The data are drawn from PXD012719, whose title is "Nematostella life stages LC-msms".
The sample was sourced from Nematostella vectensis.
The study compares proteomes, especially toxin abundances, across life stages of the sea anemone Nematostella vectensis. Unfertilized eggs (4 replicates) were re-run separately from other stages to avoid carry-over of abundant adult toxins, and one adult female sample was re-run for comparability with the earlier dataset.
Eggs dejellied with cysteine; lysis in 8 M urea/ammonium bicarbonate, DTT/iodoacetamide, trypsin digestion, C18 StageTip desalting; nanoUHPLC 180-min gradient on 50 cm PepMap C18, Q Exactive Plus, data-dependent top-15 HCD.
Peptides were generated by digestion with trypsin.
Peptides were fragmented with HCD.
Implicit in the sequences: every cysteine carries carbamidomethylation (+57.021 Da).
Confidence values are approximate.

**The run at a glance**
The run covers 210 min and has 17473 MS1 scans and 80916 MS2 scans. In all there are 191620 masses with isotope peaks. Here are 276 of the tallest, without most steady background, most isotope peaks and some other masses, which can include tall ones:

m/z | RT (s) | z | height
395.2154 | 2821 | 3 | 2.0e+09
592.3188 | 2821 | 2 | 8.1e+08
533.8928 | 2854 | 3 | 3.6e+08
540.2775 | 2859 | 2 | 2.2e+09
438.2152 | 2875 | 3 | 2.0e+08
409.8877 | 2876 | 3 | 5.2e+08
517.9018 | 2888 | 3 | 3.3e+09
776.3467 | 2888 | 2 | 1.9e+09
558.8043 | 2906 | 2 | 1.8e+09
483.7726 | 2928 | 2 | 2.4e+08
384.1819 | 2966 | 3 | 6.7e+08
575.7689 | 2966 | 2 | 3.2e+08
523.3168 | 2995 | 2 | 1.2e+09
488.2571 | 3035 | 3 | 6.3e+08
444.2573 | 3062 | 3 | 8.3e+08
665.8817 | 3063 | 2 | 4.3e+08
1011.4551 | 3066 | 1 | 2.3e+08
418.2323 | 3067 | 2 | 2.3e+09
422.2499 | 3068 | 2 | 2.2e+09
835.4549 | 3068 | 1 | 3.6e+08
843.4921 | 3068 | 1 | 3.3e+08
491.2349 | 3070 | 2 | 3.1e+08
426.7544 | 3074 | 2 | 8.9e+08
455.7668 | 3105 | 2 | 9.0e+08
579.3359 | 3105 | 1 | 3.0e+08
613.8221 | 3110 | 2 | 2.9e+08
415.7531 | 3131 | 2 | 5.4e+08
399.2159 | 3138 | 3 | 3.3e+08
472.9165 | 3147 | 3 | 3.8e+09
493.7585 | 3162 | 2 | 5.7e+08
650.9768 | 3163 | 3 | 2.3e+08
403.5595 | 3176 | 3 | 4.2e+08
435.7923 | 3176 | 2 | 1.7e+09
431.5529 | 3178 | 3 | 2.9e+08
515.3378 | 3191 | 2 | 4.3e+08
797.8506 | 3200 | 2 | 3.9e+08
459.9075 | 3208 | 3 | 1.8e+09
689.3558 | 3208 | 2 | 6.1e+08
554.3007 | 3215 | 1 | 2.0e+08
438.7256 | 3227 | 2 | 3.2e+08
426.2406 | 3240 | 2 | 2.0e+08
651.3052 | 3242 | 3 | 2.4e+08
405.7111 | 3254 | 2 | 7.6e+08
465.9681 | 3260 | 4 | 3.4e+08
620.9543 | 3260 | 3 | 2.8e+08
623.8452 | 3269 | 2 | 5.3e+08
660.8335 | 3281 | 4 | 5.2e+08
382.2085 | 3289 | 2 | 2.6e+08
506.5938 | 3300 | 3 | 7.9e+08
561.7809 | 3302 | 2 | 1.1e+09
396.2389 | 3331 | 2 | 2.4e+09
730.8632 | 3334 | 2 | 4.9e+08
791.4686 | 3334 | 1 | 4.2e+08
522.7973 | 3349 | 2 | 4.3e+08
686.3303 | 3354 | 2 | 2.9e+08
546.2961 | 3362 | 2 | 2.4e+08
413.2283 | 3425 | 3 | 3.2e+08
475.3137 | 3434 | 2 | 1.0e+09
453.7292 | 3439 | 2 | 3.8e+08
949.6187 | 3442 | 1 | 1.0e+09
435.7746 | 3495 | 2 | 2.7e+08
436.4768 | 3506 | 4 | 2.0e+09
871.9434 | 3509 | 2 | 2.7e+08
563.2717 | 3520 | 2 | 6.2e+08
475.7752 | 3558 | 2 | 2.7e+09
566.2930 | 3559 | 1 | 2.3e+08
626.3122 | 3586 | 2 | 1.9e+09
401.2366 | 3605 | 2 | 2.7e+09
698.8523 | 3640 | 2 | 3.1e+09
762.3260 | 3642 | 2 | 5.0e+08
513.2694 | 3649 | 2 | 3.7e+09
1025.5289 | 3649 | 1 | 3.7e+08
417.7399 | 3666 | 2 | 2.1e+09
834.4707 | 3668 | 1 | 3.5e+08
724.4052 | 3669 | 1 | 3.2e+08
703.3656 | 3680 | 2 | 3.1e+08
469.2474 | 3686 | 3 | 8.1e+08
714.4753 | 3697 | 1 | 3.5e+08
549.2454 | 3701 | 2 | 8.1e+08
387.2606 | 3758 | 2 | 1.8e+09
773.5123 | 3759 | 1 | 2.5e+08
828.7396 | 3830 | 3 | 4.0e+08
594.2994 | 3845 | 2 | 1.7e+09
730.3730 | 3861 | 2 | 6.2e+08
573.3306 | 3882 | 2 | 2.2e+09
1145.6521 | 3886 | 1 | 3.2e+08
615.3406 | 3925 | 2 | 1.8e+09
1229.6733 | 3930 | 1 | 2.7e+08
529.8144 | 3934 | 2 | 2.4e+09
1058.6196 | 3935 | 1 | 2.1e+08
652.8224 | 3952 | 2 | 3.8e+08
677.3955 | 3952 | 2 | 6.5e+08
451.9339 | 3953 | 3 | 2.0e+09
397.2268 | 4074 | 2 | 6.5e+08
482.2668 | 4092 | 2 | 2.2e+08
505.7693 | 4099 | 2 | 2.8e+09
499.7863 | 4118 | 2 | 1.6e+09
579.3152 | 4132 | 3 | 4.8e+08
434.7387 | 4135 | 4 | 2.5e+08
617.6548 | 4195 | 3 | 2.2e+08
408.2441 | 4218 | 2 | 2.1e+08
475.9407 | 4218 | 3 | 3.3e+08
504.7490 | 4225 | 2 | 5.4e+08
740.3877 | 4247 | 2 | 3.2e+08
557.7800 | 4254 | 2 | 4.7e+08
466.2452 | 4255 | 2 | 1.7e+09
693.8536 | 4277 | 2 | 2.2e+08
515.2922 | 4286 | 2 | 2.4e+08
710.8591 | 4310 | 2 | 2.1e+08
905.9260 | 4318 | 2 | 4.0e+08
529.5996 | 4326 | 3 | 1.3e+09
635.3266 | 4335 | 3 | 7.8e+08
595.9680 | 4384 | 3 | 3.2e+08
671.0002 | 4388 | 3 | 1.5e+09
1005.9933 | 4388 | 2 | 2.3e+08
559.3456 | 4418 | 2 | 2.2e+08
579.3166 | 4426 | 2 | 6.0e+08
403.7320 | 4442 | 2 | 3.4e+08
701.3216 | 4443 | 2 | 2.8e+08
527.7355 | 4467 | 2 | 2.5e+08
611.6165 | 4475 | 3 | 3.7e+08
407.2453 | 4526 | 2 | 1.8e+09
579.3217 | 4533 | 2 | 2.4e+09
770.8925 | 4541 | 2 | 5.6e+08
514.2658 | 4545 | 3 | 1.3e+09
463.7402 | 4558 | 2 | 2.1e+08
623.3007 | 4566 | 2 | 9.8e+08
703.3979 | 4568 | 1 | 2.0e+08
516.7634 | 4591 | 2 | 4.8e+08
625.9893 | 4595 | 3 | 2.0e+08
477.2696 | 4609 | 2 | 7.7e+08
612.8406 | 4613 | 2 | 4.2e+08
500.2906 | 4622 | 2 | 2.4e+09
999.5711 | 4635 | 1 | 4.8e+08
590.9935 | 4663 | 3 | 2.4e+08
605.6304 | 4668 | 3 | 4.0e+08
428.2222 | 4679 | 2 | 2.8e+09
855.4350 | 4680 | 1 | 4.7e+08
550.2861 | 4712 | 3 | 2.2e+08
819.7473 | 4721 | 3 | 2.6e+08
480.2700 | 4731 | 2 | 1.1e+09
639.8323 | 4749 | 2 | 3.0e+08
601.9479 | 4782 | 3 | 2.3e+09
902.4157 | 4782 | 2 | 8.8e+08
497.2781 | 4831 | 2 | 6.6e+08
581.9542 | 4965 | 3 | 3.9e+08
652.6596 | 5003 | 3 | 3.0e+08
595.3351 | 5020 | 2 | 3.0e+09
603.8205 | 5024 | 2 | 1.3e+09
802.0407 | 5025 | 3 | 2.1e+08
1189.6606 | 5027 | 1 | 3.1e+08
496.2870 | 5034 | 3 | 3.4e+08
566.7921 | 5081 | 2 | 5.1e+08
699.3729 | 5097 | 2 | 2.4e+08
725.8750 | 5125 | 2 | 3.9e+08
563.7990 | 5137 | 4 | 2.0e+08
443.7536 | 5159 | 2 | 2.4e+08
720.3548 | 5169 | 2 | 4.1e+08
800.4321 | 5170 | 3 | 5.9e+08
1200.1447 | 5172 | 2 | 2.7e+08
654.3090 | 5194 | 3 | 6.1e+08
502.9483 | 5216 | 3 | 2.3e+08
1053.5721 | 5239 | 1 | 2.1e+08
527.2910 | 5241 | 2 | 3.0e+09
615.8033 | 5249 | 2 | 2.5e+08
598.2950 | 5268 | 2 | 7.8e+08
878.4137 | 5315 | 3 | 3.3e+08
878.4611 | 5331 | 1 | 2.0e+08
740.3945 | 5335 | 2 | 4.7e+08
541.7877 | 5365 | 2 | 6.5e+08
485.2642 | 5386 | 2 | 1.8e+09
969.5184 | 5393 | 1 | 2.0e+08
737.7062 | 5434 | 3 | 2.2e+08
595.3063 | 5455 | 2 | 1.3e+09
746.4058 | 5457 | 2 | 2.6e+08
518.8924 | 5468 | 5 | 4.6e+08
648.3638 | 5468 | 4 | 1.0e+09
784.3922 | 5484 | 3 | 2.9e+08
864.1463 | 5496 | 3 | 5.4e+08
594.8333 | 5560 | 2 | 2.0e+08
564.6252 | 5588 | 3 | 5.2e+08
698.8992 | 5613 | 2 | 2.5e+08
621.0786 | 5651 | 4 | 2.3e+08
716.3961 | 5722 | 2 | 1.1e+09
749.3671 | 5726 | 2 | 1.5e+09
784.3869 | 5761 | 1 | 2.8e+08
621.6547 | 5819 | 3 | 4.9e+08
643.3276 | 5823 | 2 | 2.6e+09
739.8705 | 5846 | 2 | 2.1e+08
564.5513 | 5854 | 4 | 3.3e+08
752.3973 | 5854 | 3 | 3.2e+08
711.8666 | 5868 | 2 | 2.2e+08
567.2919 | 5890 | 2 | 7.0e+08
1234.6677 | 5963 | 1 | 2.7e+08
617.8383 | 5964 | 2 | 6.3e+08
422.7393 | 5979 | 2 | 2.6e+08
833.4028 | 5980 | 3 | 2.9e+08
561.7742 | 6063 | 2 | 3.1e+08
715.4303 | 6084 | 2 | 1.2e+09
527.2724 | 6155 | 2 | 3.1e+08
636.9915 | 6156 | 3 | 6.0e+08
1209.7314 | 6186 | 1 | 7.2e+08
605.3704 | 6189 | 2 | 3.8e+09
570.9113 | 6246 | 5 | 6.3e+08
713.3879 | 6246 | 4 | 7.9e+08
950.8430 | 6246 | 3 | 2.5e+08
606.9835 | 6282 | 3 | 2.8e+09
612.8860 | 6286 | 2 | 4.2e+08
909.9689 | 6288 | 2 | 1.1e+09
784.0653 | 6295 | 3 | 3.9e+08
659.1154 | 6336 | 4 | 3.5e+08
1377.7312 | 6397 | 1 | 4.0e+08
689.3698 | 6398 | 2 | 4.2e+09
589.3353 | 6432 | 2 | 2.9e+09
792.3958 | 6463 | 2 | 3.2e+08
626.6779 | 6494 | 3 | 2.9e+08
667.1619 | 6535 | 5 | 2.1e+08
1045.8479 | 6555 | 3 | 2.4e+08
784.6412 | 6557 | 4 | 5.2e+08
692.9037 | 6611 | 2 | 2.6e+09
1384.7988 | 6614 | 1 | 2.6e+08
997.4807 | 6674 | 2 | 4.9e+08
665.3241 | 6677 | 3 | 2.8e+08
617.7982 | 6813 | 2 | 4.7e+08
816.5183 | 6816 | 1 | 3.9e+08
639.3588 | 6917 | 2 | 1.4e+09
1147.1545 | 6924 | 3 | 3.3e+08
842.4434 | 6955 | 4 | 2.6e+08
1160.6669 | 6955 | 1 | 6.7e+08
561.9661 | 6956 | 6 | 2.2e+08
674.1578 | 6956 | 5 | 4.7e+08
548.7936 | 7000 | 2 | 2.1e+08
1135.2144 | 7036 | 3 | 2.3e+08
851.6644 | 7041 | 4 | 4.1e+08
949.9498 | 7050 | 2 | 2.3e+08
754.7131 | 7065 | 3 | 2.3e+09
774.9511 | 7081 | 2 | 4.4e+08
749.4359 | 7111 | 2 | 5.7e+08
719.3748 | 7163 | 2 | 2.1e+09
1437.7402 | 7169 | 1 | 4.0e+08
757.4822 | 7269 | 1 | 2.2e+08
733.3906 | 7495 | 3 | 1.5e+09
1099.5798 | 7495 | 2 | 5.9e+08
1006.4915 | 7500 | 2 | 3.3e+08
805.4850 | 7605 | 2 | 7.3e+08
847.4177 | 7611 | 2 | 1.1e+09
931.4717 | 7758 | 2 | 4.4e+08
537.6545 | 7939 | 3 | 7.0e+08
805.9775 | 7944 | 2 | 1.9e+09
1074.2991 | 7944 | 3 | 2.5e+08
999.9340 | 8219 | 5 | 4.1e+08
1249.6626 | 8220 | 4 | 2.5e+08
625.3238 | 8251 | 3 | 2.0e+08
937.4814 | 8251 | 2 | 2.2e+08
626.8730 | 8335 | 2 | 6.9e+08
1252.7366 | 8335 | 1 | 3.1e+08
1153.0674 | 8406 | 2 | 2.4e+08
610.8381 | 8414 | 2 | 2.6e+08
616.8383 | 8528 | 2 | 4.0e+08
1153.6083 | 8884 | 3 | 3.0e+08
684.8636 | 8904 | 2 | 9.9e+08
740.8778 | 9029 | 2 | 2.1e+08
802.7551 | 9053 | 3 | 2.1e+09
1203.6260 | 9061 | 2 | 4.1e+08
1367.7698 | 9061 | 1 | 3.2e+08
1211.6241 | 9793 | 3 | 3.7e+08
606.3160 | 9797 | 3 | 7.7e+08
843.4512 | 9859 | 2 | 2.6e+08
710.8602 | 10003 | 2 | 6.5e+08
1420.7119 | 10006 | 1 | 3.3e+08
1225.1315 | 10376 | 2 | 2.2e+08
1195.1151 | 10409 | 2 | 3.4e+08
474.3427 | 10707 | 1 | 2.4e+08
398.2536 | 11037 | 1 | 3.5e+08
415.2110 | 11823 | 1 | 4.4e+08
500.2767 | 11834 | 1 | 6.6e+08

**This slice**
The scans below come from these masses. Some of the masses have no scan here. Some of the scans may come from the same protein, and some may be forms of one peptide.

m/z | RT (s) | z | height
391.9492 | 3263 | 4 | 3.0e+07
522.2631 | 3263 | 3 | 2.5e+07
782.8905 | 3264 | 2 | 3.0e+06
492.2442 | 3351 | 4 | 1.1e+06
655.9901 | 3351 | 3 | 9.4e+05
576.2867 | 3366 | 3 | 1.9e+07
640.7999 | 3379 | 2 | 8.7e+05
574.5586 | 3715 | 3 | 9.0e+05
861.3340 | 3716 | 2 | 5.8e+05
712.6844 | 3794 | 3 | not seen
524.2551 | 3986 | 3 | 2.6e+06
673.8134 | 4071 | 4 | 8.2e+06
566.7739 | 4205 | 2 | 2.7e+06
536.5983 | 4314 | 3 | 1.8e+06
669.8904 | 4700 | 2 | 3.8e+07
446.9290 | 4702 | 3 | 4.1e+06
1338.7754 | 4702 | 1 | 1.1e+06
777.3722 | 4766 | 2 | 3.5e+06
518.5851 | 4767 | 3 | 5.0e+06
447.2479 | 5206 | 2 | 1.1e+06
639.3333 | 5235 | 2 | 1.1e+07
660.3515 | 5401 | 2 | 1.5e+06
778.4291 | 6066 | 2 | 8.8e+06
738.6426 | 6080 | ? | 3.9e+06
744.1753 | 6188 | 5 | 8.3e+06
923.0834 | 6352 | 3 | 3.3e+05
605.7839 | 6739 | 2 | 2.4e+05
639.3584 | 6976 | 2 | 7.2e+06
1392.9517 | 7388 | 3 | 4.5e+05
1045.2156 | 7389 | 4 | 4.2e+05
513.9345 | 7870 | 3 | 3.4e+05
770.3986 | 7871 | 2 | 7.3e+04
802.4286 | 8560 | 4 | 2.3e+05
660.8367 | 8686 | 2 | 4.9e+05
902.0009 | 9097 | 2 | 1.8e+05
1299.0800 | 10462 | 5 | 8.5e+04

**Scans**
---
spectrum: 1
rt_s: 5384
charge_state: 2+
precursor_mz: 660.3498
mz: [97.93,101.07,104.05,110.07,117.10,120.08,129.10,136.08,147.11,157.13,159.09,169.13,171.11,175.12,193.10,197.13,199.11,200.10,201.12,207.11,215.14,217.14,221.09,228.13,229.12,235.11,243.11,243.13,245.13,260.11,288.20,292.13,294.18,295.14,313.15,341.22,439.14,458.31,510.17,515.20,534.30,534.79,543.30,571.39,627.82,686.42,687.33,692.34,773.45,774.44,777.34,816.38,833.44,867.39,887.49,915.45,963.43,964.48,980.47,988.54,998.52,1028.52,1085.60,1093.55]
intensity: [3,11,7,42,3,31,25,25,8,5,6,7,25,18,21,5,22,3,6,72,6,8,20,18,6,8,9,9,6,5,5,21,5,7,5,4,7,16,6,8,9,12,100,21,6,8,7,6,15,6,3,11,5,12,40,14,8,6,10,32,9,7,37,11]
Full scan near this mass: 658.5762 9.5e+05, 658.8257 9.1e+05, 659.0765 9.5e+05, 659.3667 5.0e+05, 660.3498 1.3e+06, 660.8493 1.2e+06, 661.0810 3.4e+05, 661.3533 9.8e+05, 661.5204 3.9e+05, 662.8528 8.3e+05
Assignments: immonium F = 120.08, internal-IG = 171.11, y1 = 175.12, internal-PT = 199.11, internal-DI-28 = 201.12, a2 = 207.11, internal-DI = 229.12, b2 = 235.11, y2 = 288.20, internal-PTN-18 = 295.14, internal-PTN = 313.15, y4 = 458.31, y10-18^2+ = 534.30, y10-17^2+ = 534.79, y10^2+ = 543.30, y5 = 571.39, y6 = 686.42, y7 = 773.45, y8 = 887.49, y9 = 988.54, y10 = 1085.60
Peptide call: SFPTNSDIGLLR 99%

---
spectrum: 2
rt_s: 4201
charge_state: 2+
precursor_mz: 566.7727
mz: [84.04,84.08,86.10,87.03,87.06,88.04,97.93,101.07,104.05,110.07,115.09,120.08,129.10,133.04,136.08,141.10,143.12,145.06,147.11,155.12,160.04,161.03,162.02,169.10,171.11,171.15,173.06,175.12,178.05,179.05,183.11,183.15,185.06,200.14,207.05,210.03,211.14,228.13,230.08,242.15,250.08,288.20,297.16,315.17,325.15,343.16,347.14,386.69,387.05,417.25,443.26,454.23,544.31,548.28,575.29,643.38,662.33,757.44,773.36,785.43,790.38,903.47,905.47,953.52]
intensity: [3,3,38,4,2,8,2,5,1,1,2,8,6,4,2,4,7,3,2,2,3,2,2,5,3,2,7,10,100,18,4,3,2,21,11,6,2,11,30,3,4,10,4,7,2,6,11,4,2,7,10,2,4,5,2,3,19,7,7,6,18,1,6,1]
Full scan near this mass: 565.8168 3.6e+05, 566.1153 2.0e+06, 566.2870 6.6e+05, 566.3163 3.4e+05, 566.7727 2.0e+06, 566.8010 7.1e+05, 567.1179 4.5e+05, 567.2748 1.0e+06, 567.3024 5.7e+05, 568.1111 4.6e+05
Assignments: immonium E-18 = 84.04, immonium L/I = 86.10, immonium N = 87.06, a1 = 88.04, immonium Q = 101.07, immonium M = 104.05, a2 = 145.06, b2 = 173.06, y1 = 175.12, internal-GGL = 228.13, b3 = 230.08, y2 = 288.20, a4 = 315.17, b4-18 = 325.15, b4 = 343.16, y6-18^2+ = 386.69, y3 = 417.25, y4 = 548.28, y5 = 662.33, y6-17 = 773.36, y6 = 790.38, y7 = 903.47
Peptide call: DGGLQNMEIR 99%

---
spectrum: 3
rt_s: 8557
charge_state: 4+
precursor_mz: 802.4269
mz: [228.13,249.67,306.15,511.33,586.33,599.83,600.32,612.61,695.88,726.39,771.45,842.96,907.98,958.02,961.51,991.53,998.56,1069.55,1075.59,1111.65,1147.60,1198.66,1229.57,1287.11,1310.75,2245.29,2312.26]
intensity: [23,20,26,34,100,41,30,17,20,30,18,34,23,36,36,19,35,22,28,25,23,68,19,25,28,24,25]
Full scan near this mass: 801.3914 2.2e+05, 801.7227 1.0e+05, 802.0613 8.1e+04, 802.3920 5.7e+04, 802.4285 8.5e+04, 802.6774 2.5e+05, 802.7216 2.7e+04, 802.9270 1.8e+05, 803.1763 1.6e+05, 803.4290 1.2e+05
Assignments: b5 = 511.33, y5 = 586.33, y15^2+ = 842.96, y17^2+ = 958.02, y25^3+ = 961.51, y9 = 998.56, y10 = 1111.65, y12 = 1310.75
Peptide call: KPVSVFQQTNYTENFIQAILDAIPAKDR 90%

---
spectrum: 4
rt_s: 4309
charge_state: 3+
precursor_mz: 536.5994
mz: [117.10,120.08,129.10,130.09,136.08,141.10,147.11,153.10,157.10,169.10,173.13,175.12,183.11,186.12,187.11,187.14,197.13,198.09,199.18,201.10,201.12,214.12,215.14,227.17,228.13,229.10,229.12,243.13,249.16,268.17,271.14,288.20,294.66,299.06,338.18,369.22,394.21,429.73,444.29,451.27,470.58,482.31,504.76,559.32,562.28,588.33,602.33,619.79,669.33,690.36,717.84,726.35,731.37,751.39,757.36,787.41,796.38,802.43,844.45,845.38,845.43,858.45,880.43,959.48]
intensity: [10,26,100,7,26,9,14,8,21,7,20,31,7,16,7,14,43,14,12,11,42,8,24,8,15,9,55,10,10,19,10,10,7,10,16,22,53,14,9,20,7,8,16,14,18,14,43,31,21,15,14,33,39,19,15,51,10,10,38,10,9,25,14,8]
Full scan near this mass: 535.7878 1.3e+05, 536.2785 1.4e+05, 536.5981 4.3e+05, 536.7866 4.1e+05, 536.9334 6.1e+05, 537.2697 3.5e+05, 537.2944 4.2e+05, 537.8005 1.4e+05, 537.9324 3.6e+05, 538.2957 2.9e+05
Assignments: a1 = 129.10, immonium Y = 136.08, b1 = 157.10, y1 = 175.12, b2 = 271.14, y4^2+ = 294.66, y2 = 338.18, y3 = 451.27, y7^2+ = 504.76, y8^2+ = 562.28, y4 = 588.33, y9^2+ = 619.79, y10^2+ = 669.33, y11-17^2+ = 717.84, y11^2+ = 726.35, y5 = 751.39, y6 = 880.43
Peptide call: [Carbamyl]-INVDDKEYHIYR 90%

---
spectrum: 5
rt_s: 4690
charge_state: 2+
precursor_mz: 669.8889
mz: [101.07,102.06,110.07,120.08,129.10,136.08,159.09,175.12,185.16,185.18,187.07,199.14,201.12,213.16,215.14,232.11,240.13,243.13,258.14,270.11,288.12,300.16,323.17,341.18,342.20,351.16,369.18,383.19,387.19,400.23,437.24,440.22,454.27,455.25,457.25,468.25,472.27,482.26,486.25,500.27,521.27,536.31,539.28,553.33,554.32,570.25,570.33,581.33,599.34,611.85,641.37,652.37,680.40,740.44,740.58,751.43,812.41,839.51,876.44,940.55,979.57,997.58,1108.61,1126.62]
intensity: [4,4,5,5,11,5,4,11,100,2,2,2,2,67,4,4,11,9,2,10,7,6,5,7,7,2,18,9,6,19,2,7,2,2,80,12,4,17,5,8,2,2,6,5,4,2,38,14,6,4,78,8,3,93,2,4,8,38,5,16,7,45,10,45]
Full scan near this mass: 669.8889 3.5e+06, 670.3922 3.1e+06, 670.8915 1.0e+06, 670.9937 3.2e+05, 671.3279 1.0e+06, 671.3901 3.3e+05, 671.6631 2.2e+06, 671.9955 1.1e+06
Assignments: immonium E = 102.06, y1 = 175.12, a2 = 185.16, internal-EG = 187.07, internal-VV = 199.14, internal-TV = 201.12, b2 = 213.16, internal-LE-28 = 215.14, internal-GTV-18 = 240.13, internal-LE = 243.13, internal-GTV = 258.14, internal-EGT-18 = 270.11, internal-EGT = 288.12, internal-LEG = 300.16, b3 = 342.20, internal-EGTV = 387.19, y4 = 400.23, y5-17 = 440.22, y5 = 457.25, a5 = 472.27, b5-18 = 482.26, b5 = 500.27, y6 = 570.33, b6-18 = 581.33, b6 = 599.34, y7 = 641.37, b7-18 = 680.40, y8 = 740.44, b8-18 = 751.43, y9 = 839.51, y10 = 940.55, y11-18 = 979.57, y11 = 997.58, y12-18 = 1108.61, y12 = 1126.62
Peptide call: VLEGTVVAIGPGAR 99%

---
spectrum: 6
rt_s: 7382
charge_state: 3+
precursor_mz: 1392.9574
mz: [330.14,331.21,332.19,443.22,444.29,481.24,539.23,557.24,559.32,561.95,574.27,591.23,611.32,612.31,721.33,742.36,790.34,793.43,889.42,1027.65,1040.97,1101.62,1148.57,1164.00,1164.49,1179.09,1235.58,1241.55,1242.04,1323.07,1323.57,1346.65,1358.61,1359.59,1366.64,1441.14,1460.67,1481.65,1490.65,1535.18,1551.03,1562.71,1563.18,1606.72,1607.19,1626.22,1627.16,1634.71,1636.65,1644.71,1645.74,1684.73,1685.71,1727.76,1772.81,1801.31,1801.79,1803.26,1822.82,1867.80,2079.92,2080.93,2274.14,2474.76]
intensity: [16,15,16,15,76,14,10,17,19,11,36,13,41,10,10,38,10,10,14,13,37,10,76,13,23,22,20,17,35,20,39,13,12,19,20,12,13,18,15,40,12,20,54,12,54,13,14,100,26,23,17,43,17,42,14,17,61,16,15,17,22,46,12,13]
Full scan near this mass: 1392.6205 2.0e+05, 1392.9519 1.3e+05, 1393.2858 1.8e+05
Assignments: internal-SNQ = 330.14, y3 = 331.21, b4 = 443.22, y4 = 444.29, b5-17 = 557.24, y5 = 559.32, b5 = 574.27, b6 = 721.33, b7-18 = 790.34, y7 = 793.43, b8-18 = 889.42, y10 = 1148.57, y11 = 1235.58, y22^2+ = 1241.55, y22^2+ M+1 = 1242.04, y23^2+ = 1323.07, y23^2+ M+1 = 1323.57, y24^2+ = 1358.61, y12 = 1366.64, y13 = 1481.65, y26^2+ = 1490.65, y28^2+ = 1562.71, y30-17^2+ = 1626.22, b30^2+ = 1627.16, y30^2+ = 1634.71, y14 = 1644.71, y32^2+ = 1727.76, y15 = 1772.81, y33^2+ = 1801.31, y18 = 2079.92, y18 M+1 = 2080.93
Peptide call: LSNQMFSVGSGSTYAYGVMDSGYKYDMSPEEAYDLGVR via the M+2 peak 99%

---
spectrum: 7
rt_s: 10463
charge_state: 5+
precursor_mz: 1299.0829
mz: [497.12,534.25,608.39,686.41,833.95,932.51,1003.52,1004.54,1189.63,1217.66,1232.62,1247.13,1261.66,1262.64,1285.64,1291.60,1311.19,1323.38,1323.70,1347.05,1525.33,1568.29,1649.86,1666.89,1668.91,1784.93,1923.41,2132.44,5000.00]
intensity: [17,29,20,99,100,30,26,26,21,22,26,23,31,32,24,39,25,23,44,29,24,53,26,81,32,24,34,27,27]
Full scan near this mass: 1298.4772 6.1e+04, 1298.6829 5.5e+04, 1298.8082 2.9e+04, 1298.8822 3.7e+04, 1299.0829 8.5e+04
Assignments: none made
Peptide call: unidentified

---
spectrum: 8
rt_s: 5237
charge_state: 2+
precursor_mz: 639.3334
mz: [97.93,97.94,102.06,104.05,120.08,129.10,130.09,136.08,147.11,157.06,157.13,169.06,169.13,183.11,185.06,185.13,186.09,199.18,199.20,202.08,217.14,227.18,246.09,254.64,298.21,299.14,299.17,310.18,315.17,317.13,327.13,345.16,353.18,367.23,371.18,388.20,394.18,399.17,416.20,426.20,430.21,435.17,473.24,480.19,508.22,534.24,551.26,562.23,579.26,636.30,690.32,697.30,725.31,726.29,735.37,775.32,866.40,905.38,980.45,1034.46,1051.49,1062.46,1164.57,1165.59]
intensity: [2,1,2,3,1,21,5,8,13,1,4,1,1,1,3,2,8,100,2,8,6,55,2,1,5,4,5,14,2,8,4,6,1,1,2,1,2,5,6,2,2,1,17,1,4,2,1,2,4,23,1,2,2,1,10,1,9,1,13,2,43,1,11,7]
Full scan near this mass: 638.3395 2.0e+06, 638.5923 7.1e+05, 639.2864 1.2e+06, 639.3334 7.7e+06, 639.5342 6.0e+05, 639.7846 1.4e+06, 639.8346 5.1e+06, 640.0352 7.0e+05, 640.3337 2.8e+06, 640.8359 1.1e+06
Assignments: immonium M = 104.05, y1-18 = 129.10, y1-17 = 130.09, immonium Y = 136.08, y1 = 147.11, internal-LA-28 = 157.13, internal-LA = 185.13, internal-AN = 186.09, a2 = 199.18, b2 = 227.18, internal-NM = 246.09, b3 = 298.21, internal-YY-28 = 299.14, internal-LAN = 299.17, y2 = 310.18, internal-ANM = 317.13, internal-YY = 327.13, internal-NMV = 345.16, internal-MVY = 394.18, internal-ANMV = 416.20, internal-VYY = 426.20, internal-LANM = 430.21, y3 = 473.24, internal-NMVY = 508.22, y4 = 636.30, y5 = 735.37, y6 = 866.40, y7 = 980.45, y8-17 = 1034.46, y8 = 1051.49, y9 = 1164.57
Peptide call: ILANMVYYYK 99%

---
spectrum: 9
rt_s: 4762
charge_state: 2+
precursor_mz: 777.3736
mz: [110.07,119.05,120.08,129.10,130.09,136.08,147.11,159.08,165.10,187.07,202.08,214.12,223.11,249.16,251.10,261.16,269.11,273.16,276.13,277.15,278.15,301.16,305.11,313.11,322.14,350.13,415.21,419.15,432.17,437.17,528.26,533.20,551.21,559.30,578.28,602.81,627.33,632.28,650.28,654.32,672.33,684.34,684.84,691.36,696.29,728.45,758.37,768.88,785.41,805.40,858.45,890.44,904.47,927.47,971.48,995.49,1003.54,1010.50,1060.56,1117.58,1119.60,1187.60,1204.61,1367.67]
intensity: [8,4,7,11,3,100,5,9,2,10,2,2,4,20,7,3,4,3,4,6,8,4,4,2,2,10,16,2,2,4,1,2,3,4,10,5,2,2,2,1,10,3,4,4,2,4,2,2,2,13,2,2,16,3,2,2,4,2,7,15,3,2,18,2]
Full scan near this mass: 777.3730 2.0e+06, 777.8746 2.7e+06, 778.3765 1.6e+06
Assignments: immonium H = 110.07, y1-18 = 129.10, y1-17 = 130.09, immonium Y = 136.08, y1 = 147.11, a2 = 159.08, b2 = 187.07, internal-SGG = 202.08, internal-VN = 214.12, internal-YS-28 = 223.11, internal-LY-28 = 249.16, internal-YS = 251.10, internal-HM = 269.11, internal-LY = 277.15, y2 = 278.15, a3 = 322.14, b3 = 350.13, y3 = 415.21, b4-18 = 419.15, b4 = 437.17, internal-NLYH = 528.26, b6-18 = 533.20, b6 = 551.21, y10^2+ = 559.30, y4 = 578.28, y11^2+ = 602.81, b7 = 650.28, y12^2+ = 684.34, y12^2+ M+1 = 684.84, y5 = 691.36, y6 = 805.40, y7 = 904.47, y8 = 1003.54, y9 = 1060.56, y10 = 1117.58, y11 = 1204.61, y12 = 1367.67
Peptide call: DAYSGGVVNLYHMK 99%

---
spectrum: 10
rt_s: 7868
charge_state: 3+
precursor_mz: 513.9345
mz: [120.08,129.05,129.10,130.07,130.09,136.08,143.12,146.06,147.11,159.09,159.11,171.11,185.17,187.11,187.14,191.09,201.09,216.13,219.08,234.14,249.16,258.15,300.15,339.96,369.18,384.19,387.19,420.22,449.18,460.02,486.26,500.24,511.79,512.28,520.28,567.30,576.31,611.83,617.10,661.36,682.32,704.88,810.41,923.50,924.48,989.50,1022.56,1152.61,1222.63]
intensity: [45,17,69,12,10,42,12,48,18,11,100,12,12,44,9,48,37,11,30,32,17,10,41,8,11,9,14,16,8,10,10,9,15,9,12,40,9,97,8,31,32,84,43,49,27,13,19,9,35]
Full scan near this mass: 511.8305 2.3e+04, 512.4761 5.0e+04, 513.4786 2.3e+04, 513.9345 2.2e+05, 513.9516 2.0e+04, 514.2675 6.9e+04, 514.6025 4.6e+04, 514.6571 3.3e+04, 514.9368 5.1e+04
Assignments: immonium F = 120.08, y1-18 = 129.10, y1-17 = 130.09, internal-VA-28 = 143.12, y1 = 147.11, immonium W = 159.09, internal-SV-28 = 159.11, internal-VA = 171.11, internal-SV = 187.11, a2 = 191.09, internal-AE = 201.09, y2-18 = 216.13, b2 = 219.08, y2 = 234.14, internal-SVA = 258.15, internal-VAE = 300.15, internal-SVAE = 387.19, y3 = 420.22, internal-DFW = 449.18, y8^2+ = 511.79, y4 = 567.30, y9^2+ = 576.31, y10^2+ = 611.83, y11^2+ = 661.36, y5 = 682.32, y12^2+ = 704.88, y6 = 810.41, y7 = 923.50, y8 = 1022.56, y10 = 1222.63
Peptide call: MSVAEVLKDFWSK 99%

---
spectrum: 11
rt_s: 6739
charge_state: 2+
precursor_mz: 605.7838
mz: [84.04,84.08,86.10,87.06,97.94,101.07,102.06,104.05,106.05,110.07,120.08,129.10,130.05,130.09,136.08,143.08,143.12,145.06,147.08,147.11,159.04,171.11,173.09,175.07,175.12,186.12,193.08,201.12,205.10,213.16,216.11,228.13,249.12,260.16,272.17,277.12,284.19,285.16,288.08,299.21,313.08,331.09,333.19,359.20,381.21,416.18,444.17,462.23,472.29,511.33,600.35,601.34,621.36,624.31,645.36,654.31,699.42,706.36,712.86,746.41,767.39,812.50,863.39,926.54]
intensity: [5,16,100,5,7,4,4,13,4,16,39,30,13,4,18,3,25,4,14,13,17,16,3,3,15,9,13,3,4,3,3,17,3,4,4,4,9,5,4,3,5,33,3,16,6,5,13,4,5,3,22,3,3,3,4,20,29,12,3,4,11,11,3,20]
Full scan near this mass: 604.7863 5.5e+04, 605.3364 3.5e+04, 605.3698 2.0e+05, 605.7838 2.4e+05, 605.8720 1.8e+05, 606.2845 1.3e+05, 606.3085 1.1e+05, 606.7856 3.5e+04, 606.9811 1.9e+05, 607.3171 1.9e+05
Assignments: immonium E-18 = 84.04, immonium K-17 = 84.08, immonium L/I = 86.10, immonium E = 102.06, y1 = 106.05, immonium F = 120.08, b1 = 159.04, y2-18 = 175.07, y2 = 193.08, internal-LLG = 284.19, internal-LGK = 299.21, b3-18 = 313.08, b3 = 331.09, internal-GKF = 333.19, a4 = 416.18, b4 = 444.17, internal-GKFE = 462.23, y6 = 654.31, y7 = 767.39
Peptide call: [Carbamyl]-DGDLLGKFESS 90%

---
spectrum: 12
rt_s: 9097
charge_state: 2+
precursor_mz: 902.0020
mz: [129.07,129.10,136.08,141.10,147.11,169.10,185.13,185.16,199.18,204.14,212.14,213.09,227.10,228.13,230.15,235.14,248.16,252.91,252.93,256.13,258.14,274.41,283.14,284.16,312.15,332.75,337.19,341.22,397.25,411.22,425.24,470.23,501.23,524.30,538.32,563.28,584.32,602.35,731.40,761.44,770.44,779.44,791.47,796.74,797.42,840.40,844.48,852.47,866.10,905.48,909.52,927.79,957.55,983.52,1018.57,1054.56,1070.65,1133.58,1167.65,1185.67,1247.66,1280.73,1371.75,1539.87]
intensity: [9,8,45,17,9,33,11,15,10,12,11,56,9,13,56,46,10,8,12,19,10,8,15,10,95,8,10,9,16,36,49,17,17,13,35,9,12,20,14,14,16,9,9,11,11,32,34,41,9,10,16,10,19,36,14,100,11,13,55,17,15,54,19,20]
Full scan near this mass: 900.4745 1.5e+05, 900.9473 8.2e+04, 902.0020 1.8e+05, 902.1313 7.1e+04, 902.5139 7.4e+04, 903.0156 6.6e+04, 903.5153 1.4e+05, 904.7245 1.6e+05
Assignments: y1-18 = 129.10, immonium Y = 136.08, y1 = 147.11, y2 = 204.14, a2 = 235.14, internal-PAS = 256.13, internal-ASV = 258.14, internal-PASVD = 470.23, y6 = 602.35, y7 = 731.40, y15-18^2+ = 761.44, y15^2+ = 770.44, y8 = 844.48, y9 = 957.55, y10 = 1070.65, y11-18 = 1167.65, y11 = 1185.67, y15 = 1539.87
Peptide call: YVPASVDLILEGILDGK via the M+1 peak 99%

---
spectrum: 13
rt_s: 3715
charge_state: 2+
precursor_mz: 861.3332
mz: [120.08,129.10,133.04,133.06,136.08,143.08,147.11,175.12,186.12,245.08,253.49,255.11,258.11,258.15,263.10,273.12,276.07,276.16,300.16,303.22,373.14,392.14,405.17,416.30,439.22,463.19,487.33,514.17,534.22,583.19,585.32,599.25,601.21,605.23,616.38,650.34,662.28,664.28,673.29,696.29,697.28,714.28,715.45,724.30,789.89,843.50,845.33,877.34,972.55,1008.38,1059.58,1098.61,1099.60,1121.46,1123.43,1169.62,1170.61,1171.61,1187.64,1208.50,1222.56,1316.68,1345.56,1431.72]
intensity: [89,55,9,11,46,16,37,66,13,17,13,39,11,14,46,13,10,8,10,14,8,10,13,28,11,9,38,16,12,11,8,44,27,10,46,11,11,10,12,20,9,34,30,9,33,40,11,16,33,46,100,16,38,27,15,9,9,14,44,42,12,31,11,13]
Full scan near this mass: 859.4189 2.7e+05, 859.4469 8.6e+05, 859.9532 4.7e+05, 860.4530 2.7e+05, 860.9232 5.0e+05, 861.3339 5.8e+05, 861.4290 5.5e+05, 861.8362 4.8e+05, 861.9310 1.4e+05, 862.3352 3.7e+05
Assignments: y1-18 = 129.10, immonium C(cam) = 133.04, immonium Y = 136.08, y1 = 147.11, y2-18 = 258.15, b2 = 276.07, y2 = 276.16, y3 = 439.22, b4 = 514.17, b5-18 = 583.19, y4 = 599.25, b5 = 601.21, y10-18^2+ = 664.28, y10^2+ = 673.29, b6-18 = 696.29, b6 = 714.28, b7 = 845.33, y6 = 877.34, b8 = 1008.38, y8 = 1121.46, b9 = 1123.43, y9 = 1208.50, y10 = 1345.56
Peptide call: DCTHSIMYDCYEK 99%

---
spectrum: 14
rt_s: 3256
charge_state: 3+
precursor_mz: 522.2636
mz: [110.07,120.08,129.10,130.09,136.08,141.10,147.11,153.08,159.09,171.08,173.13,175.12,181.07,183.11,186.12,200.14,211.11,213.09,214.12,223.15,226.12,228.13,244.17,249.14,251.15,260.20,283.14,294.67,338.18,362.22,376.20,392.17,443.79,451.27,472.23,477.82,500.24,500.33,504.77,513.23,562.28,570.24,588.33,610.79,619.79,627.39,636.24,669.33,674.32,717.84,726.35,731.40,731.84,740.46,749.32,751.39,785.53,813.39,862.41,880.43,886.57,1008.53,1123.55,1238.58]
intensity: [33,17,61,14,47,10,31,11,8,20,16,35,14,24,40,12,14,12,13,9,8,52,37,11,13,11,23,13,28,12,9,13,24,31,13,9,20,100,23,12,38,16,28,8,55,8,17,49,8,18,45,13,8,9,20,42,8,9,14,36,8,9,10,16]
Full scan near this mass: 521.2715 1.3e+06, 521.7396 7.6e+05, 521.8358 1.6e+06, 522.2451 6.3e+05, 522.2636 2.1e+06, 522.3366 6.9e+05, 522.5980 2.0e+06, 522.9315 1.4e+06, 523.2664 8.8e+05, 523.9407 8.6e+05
Relative to scan 4, this peptide measures about 43.01 Da lighter. The peaks in common include that scan's y4^2+, y5, y6, y7^2+, y8^2+, y9^2+, y10^2+ and y11^2+. Moved by the same mass: scan 4's b2 to 228.13.
Assignments: immonium H = 110.07, immonium Y = 136.08, y1 = 175.12, internal-NV-28 = 186.12, a2 = 200.14, b2-17 = 211.11, internal-NV = 214.12, internal-HI-28 = 223.15, b2 = 228.13, internal-HI = 251.15, y4^2+ = 294.67, y2 = 338.18, y5^2+ = 376.20, y3 = 451.27, y7^2+ = 504.77, y8^2+ = 562.28, y4 = 588.33, y9-18^2+ = 610.79, y9^2+ = 619.79, y10^2+ = 669.33, y11-17^2+ = 717.84, y11^2+ = 726.35, y5 = 751.39, y6 = 880.43, y7 = 1008.53, y8 = 1123.55, y9 = 1238.58
Peptide call: INVDDKEYHIYR 99%

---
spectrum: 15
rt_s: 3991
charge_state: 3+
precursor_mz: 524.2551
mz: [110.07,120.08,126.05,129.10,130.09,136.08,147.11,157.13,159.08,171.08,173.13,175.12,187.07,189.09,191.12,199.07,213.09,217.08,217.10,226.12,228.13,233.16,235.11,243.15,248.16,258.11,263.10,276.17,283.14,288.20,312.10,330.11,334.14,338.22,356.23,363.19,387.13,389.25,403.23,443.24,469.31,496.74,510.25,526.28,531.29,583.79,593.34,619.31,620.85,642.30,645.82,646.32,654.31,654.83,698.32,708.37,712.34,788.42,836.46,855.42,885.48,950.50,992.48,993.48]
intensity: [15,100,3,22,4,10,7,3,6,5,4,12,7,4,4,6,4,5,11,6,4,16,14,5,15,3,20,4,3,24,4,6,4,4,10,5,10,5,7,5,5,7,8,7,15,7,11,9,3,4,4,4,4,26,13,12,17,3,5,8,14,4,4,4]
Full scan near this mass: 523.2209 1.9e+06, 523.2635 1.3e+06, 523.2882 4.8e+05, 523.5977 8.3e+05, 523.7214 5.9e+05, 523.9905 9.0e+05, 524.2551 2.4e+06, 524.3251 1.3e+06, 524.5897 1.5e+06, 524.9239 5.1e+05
Assignments: immonium F = 120.08, internal-DA-28 = 159.08, y1 = 175.12, internal-DA = 187.07, a2 = 235.11, internal-NK = 243.15, internal-DAA = 258.11, b2 = 263.10, y2 = 276.17, b3 = 334.14, y3 = 389.25, y9^2+ = 526.28, y10^2+ = 583.79, y5 = 593.34, y11^2+ = 619.31, y12-18^2+ = 645.82, y12-17^2+ = 646.32, y12^2+ = 654.83, y6 = 708.37, y13^2+ = 712.34, y7 = 836.46, y8 = 950.50
Peptide call: FDAADTNKDGFLTR 99%

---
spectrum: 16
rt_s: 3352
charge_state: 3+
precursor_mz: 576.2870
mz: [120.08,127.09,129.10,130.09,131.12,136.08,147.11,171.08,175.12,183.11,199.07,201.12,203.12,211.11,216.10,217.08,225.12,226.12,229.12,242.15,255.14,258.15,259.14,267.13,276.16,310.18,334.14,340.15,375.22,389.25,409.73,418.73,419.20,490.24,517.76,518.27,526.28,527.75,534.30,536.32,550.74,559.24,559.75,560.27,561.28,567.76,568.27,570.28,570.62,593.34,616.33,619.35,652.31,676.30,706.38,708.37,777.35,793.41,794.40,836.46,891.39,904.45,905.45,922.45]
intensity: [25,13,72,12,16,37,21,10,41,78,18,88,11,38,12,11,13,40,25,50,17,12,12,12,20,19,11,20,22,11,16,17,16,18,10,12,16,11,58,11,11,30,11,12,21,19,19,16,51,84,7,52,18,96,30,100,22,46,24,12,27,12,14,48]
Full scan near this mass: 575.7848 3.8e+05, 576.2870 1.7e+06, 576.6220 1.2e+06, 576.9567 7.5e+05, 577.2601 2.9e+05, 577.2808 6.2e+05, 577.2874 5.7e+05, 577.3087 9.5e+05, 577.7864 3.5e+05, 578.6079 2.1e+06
Relative to scan 15, this peptide measures about 156.10 Da heavier. The peaks in common include that scan's y1, y3, y5, y6, y7 and y9^2+. Shifted by that mass: scan 15's b2 to 419.20 (b3 here), b3 to 490.24 (b4 here).
Assignments: immonium F = 120.08, y1 = 175.12, y2-17 = 259.14, internal-FDA = 334.14, y3 = 389.25, y7^2+ = 418.73, b3 = 419.20, b4 = 490.24, y9-17^2+ = 517.76, y9-17^2+ M+1 = 518.27, y9^2+ = 526.28, y4 = 536.32, b10-17^2+ = 559.24, b5 = 561.28, b10^2+ = 567.76, p-18^3+ = 570.28, p-17^3+ = 570.62, y5 = 593.34, b6 = 676.30, y6 = 708.37, b7 = 777.35, y7 = 836.46, b8 = 891.39
Peptide call: RFDAADTNKDGFLTR 99%
Apparently also in the isolation window: EVESSPFVEK, charge 2, m/z 575.78; its peaks: y1 = 147.11, b2 = 229.12, y2 = 276.16, y3 = 375.22, y5 = 619.35, y6 = 706.38, y7 = 793.41, y8 = 922.45

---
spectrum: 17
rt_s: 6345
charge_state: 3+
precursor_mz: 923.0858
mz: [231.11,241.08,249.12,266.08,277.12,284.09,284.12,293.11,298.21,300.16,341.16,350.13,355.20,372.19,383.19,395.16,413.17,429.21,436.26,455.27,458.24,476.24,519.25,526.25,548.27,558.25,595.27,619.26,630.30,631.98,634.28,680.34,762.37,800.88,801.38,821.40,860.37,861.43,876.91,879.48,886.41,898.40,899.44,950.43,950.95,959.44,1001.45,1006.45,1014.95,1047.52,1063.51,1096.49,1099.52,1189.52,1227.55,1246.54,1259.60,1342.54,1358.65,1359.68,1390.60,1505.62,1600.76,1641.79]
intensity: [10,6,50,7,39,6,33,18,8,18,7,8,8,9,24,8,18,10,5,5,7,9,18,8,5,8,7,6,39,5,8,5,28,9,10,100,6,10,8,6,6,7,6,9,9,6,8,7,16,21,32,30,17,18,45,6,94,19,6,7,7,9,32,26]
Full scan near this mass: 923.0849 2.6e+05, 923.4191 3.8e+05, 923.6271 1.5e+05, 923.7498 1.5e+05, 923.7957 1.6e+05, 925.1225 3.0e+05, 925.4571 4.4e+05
Assignments: a2 = 249.12, b2 = 277.12, internal-EPG = 284.12, internal-EY = 293.11, internal-LGE = 300.16, internal-GEY = 350.13, b3-18 = 372.19, internal-PGEV = 383.19, internal-EEPG = 413.17, b4-18 = 429.21, y4 = 519.25, b5-18 = 558.25, internal-PGEVPD = 595.27, y10^2+ = 630.30, y5 = 634.28, y6 = 762.37, y14^2+ = 821.40, y7 = 861.43, y15-18^2+ = 876.91, y16^2+ = 950.43, y17-17^2+ = 1006.45, y17^2+ = 1014.95, y8 = 1047.52, y18^2+ = 1096.49, b20^2+ = 1189.52, y10 = 1259.60, y11 = 1358.65, y14 = 1641.79
Peptide call: EFLGEYEEEPGEVPDWVKDETNR 99%

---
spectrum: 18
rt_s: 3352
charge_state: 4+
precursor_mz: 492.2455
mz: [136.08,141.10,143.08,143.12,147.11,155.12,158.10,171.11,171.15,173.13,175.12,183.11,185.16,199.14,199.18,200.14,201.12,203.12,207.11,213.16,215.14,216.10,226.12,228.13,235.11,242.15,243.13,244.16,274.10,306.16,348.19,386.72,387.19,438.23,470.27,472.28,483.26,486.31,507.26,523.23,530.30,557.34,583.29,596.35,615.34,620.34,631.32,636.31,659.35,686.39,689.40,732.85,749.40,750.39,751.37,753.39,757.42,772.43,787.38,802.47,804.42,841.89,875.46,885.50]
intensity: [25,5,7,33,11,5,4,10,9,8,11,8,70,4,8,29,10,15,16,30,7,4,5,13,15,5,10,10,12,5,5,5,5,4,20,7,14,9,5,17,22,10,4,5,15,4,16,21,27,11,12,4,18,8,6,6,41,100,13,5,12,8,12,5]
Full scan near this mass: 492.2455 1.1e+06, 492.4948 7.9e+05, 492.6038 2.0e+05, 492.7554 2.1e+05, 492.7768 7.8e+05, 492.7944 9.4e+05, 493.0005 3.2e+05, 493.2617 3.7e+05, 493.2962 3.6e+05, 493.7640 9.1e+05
Assignments: immonium Y = 136.08, a2 = 143.12, y1 = 147.11, b2 = 171.11, y2 = 244.16, y4 = 486.31, y5 = 615.34, y12^2+ = 732.85, y14^2+ = 841.89
Peptide call: GLLSMDKQADEYENKPK 90%

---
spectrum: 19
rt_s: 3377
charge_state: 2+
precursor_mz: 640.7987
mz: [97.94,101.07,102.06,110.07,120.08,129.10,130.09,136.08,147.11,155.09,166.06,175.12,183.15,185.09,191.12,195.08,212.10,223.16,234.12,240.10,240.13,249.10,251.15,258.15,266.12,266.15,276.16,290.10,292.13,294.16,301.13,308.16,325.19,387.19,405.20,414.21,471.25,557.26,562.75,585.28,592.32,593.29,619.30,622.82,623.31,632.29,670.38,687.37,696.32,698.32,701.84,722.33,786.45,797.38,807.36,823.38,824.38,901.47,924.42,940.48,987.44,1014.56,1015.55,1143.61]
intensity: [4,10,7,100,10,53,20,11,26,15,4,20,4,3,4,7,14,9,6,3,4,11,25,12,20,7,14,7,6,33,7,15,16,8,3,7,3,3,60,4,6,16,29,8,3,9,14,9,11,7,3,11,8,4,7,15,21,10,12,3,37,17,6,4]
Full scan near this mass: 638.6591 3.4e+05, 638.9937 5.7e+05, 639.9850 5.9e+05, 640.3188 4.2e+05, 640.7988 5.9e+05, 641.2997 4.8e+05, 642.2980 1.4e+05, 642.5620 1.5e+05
Assignments: immonium Q = 101.07, immonium E = 102.06, immonium H = 110.07, a1 = 129.10, y1-17 = 130.09, immonium Y = 136.08, y1 = 147.11, y2-18 = 258.15, internal-YQ = 292.13, b2 = 294.16, internal-HY = 301.13, y3-18 = 387.19, y3 = 405.20, y8^2+ = 562.75, b4 = 585.28, p-17^2+ = 632.29, y5 = 696.32, y6-17 = 807.36, y6 = 824.38, y7 = 987.44
Peptide call: [Carbamyl]-LHYQYQEEK 90%

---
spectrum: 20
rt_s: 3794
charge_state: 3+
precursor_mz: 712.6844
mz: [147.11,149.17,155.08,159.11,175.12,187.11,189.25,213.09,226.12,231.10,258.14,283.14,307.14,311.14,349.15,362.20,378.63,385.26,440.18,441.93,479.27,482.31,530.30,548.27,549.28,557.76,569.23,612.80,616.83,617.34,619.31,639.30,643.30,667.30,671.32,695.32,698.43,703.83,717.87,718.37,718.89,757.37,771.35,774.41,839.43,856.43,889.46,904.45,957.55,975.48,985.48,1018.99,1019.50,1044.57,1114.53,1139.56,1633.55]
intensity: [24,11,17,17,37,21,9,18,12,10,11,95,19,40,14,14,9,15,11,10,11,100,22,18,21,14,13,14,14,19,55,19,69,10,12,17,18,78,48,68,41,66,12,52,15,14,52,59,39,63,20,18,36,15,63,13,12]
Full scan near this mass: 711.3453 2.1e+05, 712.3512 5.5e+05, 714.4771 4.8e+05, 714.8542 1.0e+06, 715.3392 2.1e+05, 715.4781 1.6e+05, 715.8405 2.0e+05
Assignments: a2 = 159.11, y1 = 175.12, b2 = 187.11, b3-18 = 226.12, y3 = 385.26, y4 = 482.31, y11^2+ = 616.83, y11^2+ M+1 = 617.34, y13^2+ = 717.87, y13^2+ M+1 = 718.37, b8-18 = 771.35, y14^2+ = 774.41, y16^2+ = 889.46, y8 = 957.55, y18^2+ = 975.48, y19^2+ = 1018.99, y19^2+ M+1 = 1019.50, y9 = 1044.57
Peptide call: VSGDTELSDTSSPYSKPPIR 99%

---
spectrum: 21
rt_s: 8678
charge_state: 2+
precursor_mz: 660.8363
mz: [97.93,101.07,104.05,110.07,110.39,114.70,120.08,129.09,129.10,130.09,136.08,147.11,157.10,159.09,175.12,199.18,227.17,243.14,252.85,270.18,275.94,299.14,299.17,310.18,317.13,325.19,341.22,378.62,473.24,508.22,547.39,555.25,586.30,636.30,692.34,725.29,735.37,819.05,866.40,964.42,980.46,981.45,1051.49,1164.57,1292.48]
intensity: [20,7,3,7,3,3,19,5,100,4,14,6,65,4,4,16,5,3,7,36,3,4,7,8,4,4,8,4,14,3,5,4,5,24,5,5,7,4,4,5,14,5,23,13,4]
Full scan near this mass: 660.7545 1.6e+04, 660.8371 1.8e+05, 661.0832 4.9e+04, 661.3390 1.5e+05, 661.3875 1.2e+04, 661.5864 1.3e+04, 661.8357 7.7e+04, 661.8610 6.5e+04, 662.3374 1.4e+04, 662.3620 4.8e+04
Compared with scan 8, this peptide measures about 43.01 Da heavier. Recurring here: scan 8's y1, y2, y3, y4, y5, y7, y8 and y9. Moved by the same mass: that scan's b2 to 270.18, b3 to 341.22.
Assignments: immonium M = 104.05, a1 = 129.10, y1-17 = 130.09, immonium Y = 136.08, y1 = 147.11, b1 = 157.10, b2 = 270.18, internal-LAN = 299.17, y2 = 310.18, internal-ANM = 317.13, b3 = 341.22, y3 = 473.24, internal-NMVY = 508.22, b5 = 586.30, y4 = 636.30, y5 = 735.37, y7 = 980.46, y8 = 1051.49, y9 = 1164.57
Peptide call: [Carbamyl]-ILANMVYYYK 90%

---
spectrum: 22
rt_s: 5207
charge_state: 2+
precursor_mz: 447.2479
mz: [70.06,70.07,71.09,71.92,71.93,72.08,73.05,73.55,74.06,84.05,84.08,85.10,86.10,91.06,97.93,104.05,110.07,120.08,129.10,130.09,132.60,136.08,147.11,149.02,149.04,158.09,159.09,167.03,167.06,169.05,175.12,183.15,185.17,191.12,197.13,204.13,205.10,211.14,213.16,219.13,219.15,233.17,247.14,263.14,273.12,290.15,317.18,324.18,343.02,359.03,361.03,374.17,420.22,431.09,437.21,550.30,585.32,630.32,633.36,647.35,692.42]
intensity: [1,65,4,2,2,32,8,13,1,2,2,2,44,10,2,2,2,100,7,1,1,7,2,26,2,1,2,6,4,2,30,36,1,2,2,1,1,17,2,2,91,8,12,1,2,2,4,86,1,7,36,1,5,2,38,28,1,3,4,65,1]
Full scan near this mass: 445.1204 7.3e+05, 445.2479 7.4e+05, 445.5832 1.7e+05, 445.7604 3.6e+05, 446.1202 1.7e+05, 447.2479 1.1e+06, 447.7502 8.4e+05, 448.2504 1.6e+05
Assignments: immonium P = 70.07, immonium V = 72.08, immonium L/I = 86.10, immonium F = 120.08, y1-17 = 158.09, y1 = 175.12, internal-PL-28 = 183.15, internal-VP = 197.13, internal-PL = 211.14, a2 = 219.15, b2 = 247.14, y2-17 = 273.12, y2 = 290.15, y5^2+ = 324.18, y3 = 437.21, y4 = 550.30, y5-17 = 630.32, y5 = 647.35
Peptide call: FVPLFDR 98%

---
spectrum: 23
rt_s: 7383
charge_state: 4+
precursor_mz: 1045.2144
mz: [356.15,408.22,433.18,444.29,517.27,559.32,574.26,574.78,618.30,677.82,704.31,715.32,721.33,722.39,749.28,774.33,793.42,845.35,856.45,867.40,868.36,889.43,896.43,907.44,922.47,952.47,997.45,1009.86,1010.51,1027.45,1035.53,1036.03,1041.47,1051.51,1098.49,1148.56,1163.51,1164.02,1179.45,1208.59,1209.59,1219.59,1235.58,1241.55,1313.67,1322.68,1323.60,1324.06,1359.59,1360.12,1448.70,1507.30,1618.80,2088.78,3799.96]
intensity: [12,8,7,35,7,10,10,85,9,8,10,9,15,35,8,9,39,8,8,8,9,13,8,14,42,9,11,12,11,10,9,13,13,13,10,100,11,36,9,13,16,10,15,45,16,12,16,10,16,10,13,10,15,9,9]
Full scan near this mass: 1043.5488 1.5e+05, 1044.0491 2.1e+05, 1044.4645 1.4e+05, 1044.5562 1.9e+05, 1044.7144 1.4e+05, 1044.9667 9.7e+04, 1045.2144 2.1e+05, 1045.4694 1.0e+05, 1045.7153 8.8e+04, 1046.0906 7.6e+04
Assignments: internal-PEE = 356.15, internal-VMDS = 433.18, y4 = 444.29, y5 = 559.32, b5 = 574.26, y10^2+ = 574.78, y11^2+ = 618.30, b6-17 = 704.31, b6 = 721.33, y6 = 722.39, y7 = 793.42, b8-18 = 889.43, b8 = 907.44, y8 = 922.47, y9 = 1051.51, y10 = 1148.56, y20^2+ = 1163.51, y20^2+ M+1 = 1164.02, y11 = 1235.58, y22^2+ = 1241.55
Peptide call: LSNQMFSVGSGSTYAYGVMDSGYKYDMSPEEAYDLGVR via the M+3 peak 90%

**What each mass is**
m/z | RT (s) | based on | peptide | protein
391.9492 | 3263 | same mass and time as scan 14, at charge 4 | INVDDKEYHIYR | 10 kDa heat shock protein, mitochondrial (A7RHS8)
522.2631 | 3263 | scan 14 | INVDDKEYHIYR | 10 kDa heat shock protein, mitochondrial (A7RHS8)
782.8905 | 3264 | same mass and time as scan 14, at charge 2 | INVDDKEYHIYR | 10 kDa heat shock protein, mitochondrial (A7RHS8)
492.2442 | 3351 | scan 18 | GLLSMDKQADEYENKPK | Uncharacterized protein (A7RUV4)
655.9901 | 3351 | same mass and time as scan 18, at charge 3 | GLLSMDKQADEYENKPK | Uncharacterized protein (A7RUV4)
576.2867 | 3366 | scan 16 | RFDAADTNKDGFLTR | Reticulocalbin-3 (A7SKE6)
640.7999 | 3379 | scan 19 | [Carbamyl]-LHYQYQEEK | Proteasome subunit beta (A7SQV3)
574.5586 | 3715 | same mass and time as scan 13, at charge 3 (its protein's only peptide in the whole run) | DCTHSIMYDCYEK | Secreted protein (A7SBG0) (rests on one peptide)
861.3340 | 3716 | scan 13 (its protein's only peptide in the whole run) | DCTHSIMYDCYEK | Secreted protein (A7SBG0) (rests on one peptide)
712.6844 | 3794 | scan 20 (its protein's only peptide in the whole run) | VSGDTELSDTSSPYSKPPIR | Ig-like domain-containing protein (A7SZJ3) (rests on one peptide)
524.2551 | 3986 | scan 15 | FDAADTNKDGFLTR | Reticulocalbin-3 (A7SKE6)
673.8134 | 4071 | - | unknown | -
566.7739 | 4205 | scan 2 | DGGLQNMEIR | Coatomer subunit delta (A7SRJ1)
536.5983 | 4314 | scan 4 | [Carbamyl]-INVDDKEYHIYR | 10 kDa heat shock protein, mitochondrial (A7RHS8)
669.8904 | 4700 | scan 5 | VLEGTVVAIGPGAR | 10 kDa heat shock protein, mitochondrial (A7RHS8)
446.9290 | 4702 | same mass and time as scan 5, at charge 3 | VLEGTVVAIGPGAR | 10 kDa heat shock protein, mitochondrial (A7RHS8)
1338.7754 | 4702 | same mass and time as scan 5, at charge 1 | VLEGTVVAIGPGAR | 10 kDa heat shock protein, mitochondrial (A7RHS8)
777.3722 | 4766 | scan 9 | DAYSGGVVNLYHMK | Proteasome subunit beta (A7SQV3)
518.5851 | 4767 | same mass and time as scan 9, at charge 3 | DAYSGGVVNLYHMK | Proteasome subunit beta (A7SQV3)
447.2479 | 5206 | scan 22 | FVPLFDR | 10 kDa heat shock protein, mitochondrial (A7RHS8)
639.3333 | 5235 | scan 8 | ILANMVYYYK | Proteasome subunit beta (A7SQV3)
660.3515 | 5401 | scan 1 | SFPTNSDIGLLR | Coatomer subunit delta (A7SRJ1)
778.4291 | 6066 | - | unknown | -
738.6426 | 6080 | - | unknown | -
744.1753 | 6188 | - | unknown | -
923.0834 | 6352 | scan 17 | EFLGEYEEEPGEVPDWVKDETNR | Reticulocalbin-3 (A7SKE6)
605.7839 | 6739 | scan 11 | [Carbamyl]-DGDLLGKFESS | 10 kDa heat shock protein, mitochondrial (A7RHS8)
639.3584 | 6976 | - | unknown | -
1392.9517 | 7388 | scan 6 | LSNQMFSVGSGSTYAYGVMDSGYKYDMSPEEAYDLGVR via the M+2 peak | Proteasome subunit beta (A7SQV3)
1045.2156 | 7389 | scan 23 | LSNQMFSVGSGSTYAYGVMDSGYKYDMSPEEAYDLGVR via the M+3 peak | Proteasome subunit beta (A7SQV3)
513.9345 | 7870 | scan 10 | MSVAEVLKDFWSK | phosphoglucomutase (alpha-D-glucose-1,6-bisphosphate-dependent) (A7SDH5)
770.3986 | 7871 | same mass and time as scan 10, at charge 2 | MSVAEVLKDFWSK | phosphoglucomutase (alpha-D-glucose-1,6-bisphosphate-dependent) (A7SDH5)
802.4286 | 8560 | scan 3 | KPVSVFQQTNYTENFIQAILDAIPAKDR | phosphoglucomutase (alpha-D-glucose-1,6-bisphosphate-dependent) (A7SDH5)
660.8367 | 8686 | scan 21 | [Carbamyl]-ILANMVYYYK | Proteasome subunit beta (A7SQV3)
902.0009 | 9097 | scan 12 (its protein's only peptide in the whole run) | YVPASVDLILEGILDGK via the M+1 peak | AAA+ ATPase domain-containing protein (A7SK91) (rests on one peptide)
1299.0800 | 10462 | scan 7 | unknown | -

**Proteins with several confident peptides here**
- Scans 1 and 2: 2 peptides of Coatomer subunit delta (NEMVEDRAFT_v1g192736, A7SRJ1). These scans cover residues 294-303 and 357-368 of its 516 residues.
- Scans 3 and 10: 2 peptides of phosphoglucomutase (alpha-D-glucose-1,6-bisphosphate-dependent) (NEMVEDRAFT_v1g235307, A7SDH5). These scans cover residues 24-51 and 407-419 of its 566 residues.
- Scans 4, 5, 11, 14 and 22: 4 peptides of 10 kDa heat shock protein, mitochondrial (NEMVEDRAFT_v1g178050, A7RHS8). These scans cover residues 8-14, 40-53 and 80-102 of its 102 residues.
- Scans 6, 8, 9, 19, 21 and 23: 4 peptides of Proteasome subunit beta (NEMVEDRAFT_v1g173323, A7SQV3). These scans cover residues 156-165, 195-232, 241-254 and 269-277 of its 279 residues.
- Scans 15, 16 and 17: 3 peptides of Reticulocalbin-3 (NEMVEDRAFT_v1g190767, A7SKE6). These scans cover residues 154-168 and 207-229 of its 308 residues.